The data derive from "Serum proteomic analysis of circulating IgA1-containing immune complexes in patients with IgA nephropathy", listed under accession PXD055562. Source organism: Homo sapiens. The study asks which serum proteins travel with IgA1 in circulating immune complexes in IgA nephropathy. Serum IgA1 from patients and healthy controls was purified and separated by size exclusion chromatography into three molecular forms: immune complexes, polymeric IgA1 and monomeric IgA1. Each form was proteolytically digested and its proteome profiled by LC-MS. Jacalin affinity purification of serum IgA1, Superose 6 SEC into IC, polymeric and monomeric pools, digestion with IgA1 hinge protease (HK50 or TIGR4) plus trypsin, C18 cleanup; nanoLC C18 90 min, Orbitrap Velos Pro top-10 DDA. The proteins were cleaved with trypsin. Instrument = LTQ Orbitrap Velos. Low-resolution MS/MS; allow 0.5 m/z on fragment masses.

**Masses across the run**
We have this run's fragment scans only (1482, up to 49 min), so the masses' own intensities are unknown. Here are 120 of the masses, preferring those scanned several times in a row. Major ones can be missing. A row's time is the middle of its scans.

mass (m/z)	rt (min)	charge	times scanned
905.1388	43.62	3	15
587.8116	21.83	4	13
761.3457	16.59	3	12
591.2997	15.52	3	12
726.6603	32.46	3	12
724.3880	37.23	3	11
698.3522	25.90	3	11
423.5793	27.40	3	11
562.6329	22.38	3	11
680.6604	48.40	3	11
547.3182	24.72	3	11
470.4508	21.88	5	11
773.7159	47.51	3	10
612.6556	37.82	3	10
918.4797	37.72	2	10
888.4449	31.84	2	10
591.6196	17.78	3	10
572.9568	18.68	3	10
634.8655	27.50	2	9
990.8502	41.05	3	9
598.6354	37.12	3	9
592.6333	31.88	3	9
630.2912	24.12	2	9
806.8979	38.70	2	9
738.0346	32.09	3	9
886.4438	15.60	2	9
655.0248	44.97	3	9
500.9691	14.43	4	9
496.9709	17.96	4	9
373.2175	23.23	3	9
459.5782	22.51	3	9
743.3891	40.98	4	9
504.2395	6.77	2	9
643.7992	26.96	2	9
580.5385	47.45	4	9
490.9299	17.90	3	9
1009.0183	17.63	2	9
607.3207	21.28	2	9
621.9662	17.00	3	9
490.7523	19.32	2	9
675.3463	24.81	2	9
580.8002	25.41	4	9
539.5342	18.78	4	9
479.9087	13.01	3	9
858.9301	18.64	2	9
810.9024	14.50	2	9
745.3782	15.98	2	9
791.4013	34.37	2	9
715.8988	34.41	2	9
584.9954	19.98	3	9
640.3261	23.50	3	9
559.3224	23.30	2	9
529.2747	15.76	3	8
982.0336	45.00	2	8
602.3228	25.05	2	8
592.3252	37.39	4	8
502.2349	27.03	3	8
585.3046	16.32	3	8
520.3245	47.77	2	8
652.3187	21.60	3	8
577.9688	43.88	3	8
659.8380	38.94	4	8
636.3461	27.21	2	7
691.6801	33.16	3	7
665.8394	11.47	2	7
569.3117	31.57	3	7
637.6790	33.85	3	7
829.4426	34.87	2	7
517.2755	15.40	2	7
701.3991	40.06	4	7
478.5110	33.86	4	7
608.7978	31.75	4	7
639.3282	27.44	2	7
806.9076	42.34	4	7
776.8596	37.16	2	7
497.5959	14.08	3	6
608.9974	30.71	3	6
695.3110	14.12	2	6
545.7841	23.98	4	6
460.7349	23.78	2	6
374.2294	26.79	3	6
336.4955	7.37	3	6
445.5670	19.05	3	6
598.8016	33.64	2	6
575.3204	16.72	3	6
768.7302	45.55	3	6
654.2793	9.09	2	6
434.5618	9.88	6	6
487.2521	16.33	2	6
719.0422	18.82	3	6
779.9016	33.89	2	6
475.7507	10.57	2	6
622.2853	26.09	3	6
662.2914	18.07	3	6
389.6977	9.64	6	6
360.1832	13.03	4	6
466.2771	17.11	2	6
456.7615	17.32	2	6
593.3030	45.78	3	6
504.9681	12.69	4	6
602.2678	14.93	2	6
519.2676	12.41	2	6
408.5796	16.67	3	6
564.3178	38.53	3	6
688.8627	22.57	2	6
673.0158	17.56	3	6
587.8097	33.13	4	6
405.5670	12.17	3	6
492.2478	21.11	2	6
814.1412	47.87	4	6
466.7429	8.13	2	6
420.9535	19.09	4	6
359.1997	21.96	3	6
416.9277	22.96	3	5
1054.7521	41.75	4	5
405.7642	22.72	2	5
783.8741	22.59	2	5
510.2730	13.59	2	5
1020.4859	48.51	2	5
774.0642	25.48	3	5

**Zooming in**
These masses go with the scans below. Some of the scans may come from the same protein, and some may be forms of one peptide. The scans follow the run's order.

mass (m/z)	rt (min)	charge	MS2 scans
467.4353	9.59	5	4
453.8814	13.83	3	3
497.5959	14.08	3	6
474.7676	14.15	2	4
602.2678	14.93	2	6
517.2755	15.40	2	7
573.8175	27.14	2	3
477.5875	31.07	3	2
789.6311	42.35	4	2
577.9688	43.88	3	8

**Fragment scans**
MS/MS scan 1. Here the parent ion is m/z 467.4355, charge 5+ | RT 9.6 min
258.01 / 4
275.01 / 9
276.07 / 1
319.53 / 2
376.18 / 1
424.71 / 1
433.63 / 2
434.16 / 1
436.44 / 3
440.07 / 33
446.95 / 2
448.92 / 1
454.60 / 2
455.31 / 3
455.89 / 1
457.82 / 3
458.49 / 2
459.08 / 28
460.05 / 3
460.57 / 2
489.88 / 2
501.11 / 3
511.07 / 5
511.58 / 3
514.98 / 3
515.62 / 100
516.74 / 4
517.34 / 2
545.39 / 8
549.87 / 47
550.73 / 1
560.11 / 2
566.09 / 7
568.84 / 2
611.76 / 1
Leading candidate: HHPEHFSGRPREDRVPHSR - 90%
Peak identities: 275.01 = b2, 501.11 = b4

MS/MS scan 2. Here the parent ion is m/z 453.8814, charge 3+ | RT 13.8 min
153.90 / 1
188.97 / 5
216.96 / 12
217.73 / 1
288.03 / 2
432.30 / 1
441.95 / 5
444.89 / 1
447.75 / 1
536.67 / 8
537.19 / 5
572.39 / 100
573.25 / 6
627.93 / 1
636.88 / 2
Leading candidate: SEAYNTFSERR - 90%
Peak identities: 572.39 = y9^2, 216.96 = b2, 536.67 = y8^2, 441.95 = b8-18^2, 188.97 = a2

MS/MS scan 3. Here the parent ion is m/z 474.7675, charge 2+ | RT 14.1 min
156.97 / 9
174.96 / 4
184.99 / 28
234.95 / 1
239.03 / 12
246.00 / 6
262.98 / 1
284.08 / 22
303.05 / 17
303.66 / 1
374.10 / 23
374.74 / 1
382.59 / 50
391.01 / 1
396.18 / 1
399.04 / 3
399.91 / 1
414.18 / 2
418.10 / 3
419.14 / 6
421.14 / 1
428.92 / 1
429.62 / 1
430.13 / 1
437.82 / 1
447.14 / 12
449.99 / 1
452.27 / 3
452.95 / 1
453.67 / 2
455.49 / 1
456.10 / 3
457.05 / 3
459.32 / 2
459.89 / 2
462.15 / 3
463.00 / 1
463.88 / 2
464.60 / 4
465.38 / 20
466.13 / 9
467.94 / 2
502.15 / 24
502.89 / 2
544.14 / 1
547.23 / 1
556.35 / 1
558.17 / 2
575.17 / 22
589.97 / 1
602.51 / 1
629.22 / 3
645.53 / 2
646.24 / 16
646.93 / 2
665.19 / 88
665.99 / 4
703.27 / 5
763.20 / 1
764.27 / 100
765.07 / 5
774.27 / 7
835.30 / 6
Leading candidate: LAVYQAGAR - 99%
Peak identities: 764.27 = y7, 665.19 = y6, 382.59 = y7^2, 184.99 = b2, 502.15 = y5, 374.10 = y4, 575.17 = b5, 284.08 = b3, 303.05 = y3, 646.24 = b6, 447.14 = b4, 156.97 = a2 or y1-18, 774.27 = b8, 246.00 = y2, 835.30 = y8, 419.14 = a4, 703.27 = b7, 665.99 = y6 13C, 174.96 = y1, 418.10 = y8^2, 629.22 = b6-17, 558.17 = b5-17

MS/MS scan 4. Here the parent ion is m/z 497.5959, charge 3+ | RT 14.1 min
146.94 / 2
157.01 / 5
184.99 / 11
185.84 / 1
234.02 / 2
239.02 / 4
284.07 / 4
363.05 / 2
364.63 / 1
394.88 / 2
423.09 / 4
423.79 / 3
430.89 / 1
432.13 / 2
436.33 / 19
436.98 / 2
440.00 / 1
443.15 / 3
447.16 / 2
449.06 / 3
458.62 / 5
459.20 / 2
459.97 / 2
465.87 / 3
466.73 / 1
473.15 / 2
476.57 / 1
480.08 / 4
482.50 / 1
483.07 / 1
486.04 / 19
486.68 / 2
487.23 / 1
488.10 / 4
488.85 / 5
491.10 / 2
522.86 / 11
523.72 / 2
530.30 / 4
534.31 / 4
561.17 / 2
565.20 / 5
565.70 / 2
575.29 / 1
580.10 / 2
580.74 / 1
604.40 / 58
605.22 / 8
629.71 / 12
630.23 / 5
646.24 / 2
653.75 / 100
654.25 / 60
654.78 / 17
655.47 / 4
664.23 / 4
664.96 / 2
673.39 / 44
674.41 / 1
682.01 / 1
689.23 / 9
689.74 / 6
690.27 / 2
Relative to scan 3, the neutral mass is about 542.25 Da heavier. Recurring here: scan 3's b2 and b3. Shifted by that mass, divided by the ion's charge: scan 3's y7^2 to 653.75 (y12^2 here), y8^2 to 689.23 (y13^2 here).
Leading candidate: LAVYQAGAREGAER - 99%
Peak identities: 653.75 = y12^2, 604.40 = y11^2, 436.33 = y12^3, 184.99 = b2, 522.86 = y10^2, 689.23 = y13^2, 530.30 = b10^2, 284.07 = b3, 465.87 = b9^2, 432.13 = y4

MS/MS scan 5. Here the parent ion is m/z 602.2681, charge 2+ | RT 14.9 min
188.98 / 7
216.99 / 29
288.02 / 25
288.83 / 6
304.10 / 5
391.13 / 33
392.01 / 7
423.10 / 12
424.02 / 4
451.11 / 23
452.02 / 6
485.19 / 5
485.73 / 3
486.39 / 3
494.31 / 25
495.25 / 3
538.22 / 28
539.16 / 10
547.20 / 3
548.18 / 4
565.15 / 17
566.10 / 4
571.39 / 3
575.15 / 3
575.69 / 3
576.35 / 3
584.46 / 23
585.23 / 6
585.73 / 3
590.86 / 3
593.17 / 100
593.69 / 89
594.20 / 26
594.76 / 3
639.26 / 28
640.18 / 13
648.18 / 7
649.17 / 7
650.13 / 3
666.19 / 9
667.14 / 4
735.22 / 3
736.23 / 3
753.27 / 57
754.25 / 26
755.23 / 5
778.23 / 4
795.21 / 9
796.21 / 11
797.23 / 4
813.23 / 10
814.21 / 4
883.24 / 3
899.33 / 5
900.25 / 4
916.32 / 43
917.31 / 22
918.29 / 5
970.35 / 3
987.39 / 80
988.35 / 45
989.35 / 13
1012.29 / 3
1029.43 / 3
Leading candidate: SEAYNTFSER - 99%
Peak identities: 593.17 = prec-18^2, 987.39 = y8, 753.27 = y6, 988.35 = y8 13C, 916.32 = y7, 391.13 = y3, 216.99 = b2, 639.26 = y5, 538.22 = y4, 754.25 = y6 13C, 288.02 = b3, 494.31 = y8^2, 451.11 = b4, 917.31 = y7 13C, 565.15 = b5, 640.18 = y5 13C, 423.10 = a4, 796.21 = b7-17, 539.16 = y4 13C, 813.23 = b7, 666.19 = b6, 795.21 = b7-18, 188.98 = a2, 392.01 = y3 13C, 649.17 = b6-17, 648.18 = b6-18, 452.02 = b4 13C, 304.10 = y2, 899.33 = y7-17, 667.14 = b6 13C, 797.23 = b7-17 13C, 566.10 = b5 13C, 548.18 = b5-17, 814.21 = b7 13C, 735.22 = y6-18, 547.20 = b5-18, 1029.43 = b9, 970.35 = y8-17, 650.13 = b6-17 13C, 1012.29 = b9-17, 883.24 = b8-17

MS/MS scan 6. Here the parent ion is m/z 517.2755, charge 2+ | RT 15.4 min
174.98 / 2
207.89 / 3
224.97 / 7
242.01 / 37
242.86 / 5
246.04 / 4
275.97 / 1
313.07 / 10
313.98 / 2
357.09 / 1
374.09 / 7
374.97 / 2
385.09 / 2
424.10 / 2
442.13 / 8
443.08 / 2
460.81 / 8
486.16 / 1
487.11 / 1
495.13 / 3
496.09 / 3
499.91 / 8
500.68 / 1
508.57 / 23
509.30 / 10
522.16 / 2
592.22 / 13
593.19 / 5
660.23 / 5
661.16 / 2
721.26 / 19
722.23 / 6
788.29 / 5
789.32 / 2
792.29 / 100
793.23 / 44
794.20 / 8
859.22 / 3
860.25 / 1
Leading candidate: LQAEAFQAR - 99%
Peak identities: 792.29 = y7, 793.23 = y7 13C, 242.01 = b2, 721.26 = y6, 592.22 = y5, 313.07 = b3, 460.81 = y8^2, 442.13 = b4, 374.09 = y3, 224.97 = b2-17, 722.23 = y6 13C, 593.19 = y5 13C, 788.29 = b7, 660.23 = b6, 246.04 = y2, 495.13 = b5-18, 496.09 = b5-17, 859.22 = b8, 443.08 = b4 13C, 374.97 = y3 13C, 789.32 = b7 13C, 661.16 = b6 13C, 174.98 = y1, 424.10 = b4-18, 860.25 = b8 13C

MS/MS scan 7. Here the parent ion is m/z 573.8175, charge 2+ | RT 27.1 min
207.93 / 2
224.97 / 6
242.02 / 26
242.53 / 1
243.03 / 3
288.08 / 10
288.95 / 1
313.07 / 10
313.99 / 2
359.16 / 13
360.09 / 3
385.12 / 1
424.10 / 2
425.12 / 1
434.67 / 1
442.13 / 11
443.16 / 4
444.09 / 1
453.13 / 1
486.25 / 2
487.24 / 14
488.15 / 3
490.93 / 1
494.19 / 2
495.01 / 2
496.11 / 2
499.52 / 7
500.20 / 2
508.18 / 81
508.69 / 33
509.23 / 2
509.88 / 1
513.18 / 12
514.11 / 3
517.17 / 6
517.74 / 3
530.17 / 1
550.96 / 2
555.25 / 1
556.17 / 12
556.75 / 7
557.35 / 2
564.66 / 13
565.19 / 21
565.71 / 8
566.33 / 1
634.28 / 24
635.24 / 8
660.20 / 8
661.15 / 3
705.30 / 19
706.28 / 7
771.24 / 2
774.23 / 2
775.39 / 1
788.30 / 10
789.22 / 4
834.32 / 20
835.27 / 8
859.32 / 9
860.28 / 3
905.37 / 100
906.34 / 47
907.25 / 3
Against scan 6, this peptide measures about 113.08 Da heavier. Shared peaks include that scan's b2, b3, b4, b6, b7 and b8. Shifted by that mass: scan 6's y1 to 288.08 (y2 here), y2 to 359.16 (y3 here), y3 to 487.24 (y4 here), y5 to 705.30 (y6 here), y6 to 834.32 (y7 here).
Leading candidate: LQAEAFQARL - 99%
Peak identities: 905.37 = y8, 508.18 = b9^2 or y9-18^2, 906.34 = y8 13C, 242.02 = b2, 634.28 = y5, 834.32 = y7, 705.30 = y6, 487.24 = y4, 359.16 = y3, 564.66 = prec-18^2, 513.18 = b5, 442.13 = b4, 313.07 = b3, 288.08 = y2, 788.30 = b7, 859.32 = b8, 660.20 = b6, 835.27 = y7 13C, 635.24 = y5 13C, 706.28 = y6 13C, 224.97 = b2-17, 517.17 = y9^2, 443.16 = b4 13C, 789.22 = b7 13C, 488.15 = y4 13C, 514.11 = b5 13C, 661.15 = b6 13C, 860.28 = b8 13C, 360.09 = y3 13C, 771.24 = b7-17, 424.10 = b4-18

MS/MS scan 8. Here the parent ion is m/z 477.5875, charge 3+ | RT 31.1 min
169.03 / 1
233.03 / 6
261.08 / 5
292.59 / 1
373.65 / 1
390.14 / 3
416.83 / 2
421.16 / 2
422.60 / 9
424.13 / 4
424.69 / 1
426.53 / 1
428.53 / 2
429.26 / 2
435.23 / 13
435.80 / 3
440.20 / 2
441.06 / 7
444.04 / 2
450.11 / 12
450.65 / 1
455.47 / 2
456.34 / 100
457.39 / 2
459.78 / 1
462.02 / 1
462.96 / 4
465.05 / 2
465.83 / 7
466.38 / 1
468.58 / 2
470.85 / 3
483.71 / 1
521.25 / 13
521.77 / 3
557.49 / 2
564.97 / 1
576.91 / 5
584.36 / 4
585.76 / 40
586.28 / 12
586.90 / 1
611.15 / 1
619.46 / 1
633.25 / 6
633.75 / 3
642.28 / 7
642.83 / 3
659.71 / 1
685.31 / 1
Leading candidate: M[Oxidation]LETVRTPALHF - 99%
Peak identities: 585.76 = y10^2, 521.25 = y9^2, 422.60 = b11^3 or y11-18^3, 642.28 = y11^2, 233.03 = a2, 261.08 = b2, 584.36 = y5, 424.13 = b7^2, 470.85 = y8^2, 390.14 = b3, 421.16 = y7^2

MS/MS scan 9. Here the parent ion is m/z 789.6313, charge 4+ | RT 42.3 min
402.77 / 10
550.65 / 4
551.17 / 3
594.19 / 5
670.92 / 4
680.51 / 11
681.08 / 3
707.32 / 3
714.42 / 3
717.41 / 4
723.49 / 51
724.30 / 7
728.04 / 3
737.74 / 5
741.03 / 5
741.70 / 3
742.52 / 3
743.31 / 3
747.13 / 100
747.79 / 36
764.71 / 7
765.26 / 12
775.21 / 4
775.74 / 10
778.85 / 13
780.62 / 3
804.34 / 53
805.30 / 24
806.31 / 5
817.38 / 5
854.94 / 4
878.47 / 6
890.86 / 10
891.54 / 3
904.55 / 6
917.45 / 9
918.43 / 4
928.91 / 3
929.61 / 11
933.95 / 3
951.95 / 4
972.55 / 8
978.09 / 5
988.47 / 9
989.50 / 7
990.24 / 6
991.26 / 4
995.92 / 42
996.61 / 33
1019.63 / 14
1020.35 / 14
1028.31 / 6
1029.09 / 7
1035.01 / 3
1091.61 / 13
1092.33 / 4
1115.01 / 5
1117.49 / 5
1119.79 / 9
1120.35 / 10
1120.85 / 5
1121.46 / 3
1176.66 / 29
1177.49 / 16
Leading candidate: VAAEDWKKGETFSC[+45.9877]M[+15.9949]VGHEALPLAFTQK - 90%
Peak identities: 747.13 = b20^3, 804.34 = y7, 723.49 = b19^3, 995.92 = y26^3, 1176.66 = b21^2, 805.30 = y7 13C, 1020.35 = b18^2, 680.51 = b18^3, 402.77 = y7^2, 890.86 = y23^3, 1120.35 = b20^2, 917.45 = y8, 988.47 = y9, 1117.49 = y10, 594.19 = y5, 918.43 = y8 13C, 707.32 = y6

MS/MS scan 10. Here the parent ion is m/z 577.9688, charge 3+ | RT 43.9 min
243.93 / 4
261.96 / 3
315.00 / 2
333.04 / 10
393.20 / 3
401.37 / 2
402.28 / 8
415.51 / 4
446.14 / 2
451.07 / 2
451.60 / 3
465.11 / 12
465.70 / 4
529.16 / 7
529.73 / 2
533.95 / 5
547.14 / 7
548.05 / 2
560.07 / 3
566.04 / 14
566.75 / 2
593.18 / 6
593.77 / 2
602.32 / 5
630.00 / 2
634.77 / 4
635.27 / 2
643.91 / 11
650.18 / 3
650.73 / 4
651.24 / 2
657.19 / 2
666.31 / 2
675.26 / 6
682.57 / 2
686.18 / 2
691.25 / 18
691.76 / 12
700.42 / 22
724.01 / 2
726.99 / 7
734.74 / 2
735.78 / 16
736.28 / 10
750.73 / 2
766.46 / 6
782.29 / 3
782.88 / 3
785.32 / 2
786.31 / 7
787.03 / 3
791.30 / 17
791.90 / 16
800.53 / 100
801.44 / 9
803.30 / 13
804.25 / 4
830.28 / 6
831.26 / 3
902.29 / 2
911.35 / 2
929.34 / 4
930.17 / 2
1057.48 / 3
Leading candidate: VTSIQDWVQKTIAEN - 99%
Peak identities: 800.53 = b14^2, 700.42 = b12^2, 691.25 = b12-18^2, 791.30 = b14-18^2, 735.78 = b13^2, 803.30 = y7, 465.11 = b8^2, 643.91 = b11^2, 333.04 = y3, 402.28 = y7^2, 547.14 = y5, 786.31 = y7-17, 830.28 = b7, 766.46 = y13^2, 675.26 = y6, 602.32 = y10^2, 804.25 = y7 13C, 929.34 = b8, 634.77 = b11-18^2, 243.93 = y2-18, 831.26 = b7 13C, 451.60 = y8^2, 261.96 = y2, 1057.48 = b9, 666.31 = y11^2, 446.14 = y4, 930.17 = b8 13C, 548.05 = y5 13C

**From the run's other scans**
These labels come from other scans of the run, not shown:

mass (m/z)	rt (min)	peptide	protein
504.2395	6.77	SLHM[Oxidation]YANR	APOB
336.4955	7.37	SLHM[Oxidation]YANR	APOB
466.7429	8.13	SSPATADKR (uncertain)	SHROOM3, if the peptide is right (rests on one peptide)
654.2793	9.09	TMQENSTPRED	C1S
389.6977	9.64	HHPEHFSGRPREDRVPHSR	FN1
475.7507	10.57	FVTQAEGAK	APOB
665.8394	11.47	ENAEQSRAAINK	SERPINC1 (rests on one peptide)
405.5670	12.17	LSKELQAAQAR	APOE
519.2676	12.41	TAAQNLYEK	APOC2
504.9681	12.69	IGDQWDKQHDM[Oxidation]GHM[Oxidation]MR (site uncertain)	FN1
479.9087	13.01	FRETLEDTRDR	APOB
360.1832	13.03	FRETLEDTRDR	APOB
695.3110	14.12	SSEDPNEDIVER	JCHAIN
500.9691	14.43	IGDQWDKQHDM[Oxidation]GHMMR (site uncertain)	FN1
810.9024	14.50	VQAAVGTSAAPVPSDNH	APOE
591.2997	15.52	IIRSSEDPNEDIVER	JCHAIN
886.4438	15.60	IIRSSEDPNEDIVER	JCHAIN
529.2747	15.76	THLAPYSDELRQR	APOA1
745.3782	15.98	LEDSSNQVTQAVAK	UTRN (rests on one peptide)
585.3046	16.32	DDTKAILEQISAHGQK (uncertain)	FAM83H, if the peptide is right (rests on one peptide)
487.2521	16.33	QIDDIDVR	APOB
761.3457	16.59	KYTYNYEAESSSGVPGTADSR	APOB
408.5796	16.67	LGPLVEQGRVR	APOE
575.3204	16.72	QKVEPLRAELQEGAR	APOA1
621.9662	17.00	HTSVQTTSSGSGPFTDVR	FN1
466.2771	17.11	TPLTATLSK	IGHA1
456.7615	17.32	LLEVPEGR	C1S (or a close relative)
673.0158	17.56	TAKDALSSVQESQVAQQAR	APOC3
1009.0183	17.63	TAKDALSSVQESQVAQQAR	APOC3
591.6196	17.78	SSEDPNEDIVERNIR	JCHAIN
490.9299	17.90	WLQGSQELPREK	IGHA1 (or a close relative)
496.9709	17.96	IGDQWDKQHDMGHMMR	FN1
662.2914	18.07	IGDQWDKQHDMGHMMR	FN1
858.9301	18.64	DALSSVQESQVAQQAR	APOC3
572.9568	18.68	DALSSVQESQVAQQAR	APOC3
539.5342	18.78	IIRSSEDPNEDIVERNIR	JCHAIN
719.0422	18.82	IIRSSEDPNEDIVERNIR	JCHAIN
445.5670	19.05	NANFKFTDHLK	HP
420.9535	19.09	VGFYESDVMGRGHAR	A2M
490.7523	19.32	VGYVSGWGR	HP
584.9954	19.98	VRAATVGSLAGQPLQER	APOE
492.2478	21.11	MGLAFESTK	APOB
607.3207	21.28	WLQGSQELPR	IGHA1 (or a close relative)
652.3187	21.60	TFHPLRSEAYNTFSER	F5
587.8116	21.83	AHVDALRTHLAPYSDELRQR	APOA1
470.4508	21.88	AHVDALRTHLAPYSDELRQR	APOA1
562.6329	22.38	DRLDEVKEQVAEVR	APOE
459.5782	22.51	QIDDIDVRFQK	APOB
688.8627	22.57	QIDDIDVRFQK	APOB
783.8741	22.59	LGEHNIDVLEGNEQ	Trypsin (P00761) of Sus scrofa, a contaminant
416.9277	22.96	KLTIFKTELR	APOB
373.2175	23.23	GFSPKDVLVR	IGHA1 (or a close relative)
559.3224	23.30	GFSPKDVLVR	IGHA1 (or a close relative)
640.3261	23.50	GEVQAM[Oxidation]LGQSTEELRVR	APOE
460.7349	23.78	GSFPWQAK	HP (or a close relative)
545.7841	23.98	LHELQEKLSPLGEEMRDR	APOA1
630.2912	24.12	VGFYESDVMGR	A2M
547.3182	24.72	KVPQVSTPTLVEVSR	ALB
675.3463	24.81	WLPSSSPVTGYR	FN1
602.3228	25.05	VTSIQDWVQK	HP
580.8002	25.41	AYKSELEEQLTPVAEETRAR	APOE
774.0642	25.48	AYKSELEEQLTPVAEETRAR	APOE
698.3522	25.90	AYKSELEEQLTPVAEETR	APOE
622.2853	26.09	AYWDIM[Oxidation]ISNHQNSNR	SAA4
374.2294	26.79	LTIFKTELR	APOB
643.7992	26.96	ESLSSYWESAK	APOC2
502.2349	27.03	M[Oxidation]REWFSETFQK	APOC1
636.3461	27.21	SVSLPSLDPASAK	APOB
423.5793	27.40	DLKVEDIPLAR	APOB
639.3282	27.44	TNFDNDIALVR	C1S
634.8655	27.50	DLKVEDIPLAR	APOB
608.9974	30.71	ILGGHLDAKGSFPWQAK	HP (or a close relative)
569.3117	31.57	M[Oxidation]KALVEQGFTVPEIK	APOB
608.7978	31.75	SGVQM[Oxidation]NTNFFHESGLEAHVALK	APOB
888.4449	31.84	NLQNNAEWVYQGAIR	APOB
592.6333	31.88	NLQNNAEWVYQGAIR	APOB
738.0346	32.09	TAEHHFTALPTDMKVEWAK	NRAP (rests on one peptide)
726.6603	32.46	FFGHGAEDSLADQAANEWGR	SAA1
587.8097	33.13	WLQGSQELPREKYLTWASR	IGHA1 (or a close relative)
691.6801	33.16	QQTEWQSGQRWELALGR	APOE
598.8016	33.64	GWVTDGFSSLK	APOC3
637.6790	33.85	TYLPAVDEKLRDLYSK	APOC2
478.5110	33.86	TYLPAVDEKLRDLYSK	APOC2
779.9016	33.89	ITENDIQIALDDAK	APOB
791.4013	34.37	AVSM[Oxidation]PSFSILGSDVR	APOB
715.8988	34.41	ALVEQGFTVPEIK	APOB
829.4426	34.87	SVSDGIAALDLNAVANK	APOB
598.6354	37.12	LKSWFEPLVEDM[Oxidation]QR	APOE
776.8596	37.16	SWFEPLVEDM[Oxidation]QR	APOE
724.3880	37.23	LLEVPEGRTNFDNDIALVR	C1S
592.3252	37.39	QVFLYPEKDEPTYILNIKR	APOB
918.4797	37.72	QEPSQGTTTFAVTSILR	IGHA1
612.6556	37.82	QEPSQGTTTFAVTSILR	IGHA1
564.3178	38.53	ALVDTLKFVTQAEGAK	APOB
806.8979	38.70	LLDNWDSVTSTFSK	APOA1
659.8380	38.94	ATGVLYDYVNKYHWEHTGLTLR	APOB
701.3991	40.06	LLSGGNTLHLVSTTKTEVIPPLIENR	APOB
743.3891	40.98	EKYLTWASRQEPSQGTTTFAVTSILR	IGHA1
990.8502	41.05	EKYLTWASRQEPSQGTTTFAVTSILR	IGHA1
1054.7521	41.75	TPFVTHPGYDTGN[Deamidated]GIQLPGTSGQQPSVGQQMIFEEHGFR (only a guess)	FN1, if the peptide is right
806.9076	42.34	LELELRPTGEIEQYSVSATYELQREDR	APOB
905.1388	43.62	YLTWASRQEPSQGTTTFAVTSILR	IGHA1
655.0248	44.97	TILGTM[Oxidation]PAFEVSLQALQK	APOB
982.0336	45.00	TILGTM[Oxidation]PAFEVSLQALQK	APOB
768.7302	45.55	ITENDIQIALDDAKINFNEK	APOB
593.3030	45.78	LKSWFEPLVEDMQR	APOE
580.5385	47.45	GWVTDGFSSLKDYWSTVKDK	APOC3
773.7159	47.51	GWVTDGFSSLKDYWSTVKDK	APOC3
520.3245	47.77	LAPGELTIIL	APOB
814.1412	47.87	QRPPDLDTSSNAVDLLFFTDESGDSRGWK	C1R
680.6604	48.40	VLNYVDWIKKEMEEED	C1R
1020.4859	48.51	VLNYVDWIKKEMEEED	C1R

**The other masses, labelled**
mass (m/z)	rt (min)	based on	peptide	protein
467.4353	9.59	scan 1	HHPEHFSGRPREDRVPHSR	FN1
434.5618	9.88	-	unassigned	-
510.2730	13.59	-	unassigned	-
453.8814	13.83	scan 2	SEAYNTFSERR	F5
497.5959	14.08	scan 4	LAVYQAGAREGAER	APOE
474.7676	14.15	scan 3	LAVYQAGAR	APOE
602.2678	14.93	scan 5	SEAYNTFSER	F5
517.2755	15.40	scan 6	LQAEAFQAR	APOE
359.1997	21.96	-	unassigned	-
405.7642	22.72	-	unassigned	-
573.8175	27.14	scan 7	LQAEAFQARL	APOE
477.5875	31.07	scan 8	M[Oxidation]LETVRTPALHF	APOB
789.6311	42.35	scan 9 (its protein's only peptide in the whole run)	VAAEDWKKGETFSC[+45.9877]M[+15.9949]VGHEALPLAFTQK	IGHA2 (or a close relative) (rests on one peptide)
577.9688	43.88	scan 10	VTSIQDWVQKTIAEN	HP

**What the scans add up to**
- Scans 2 and 5: 2 peptides of Coagulation factor V (F5, P12259). These scans cover residues 1053-1063 of its 2224 residues.
- Scans 3, 4, 6 and 7: 4 peptides of Apolipoprotein E (APOE, P02649). These scans cover residues 177-190 and 270-279 of its 317 residues.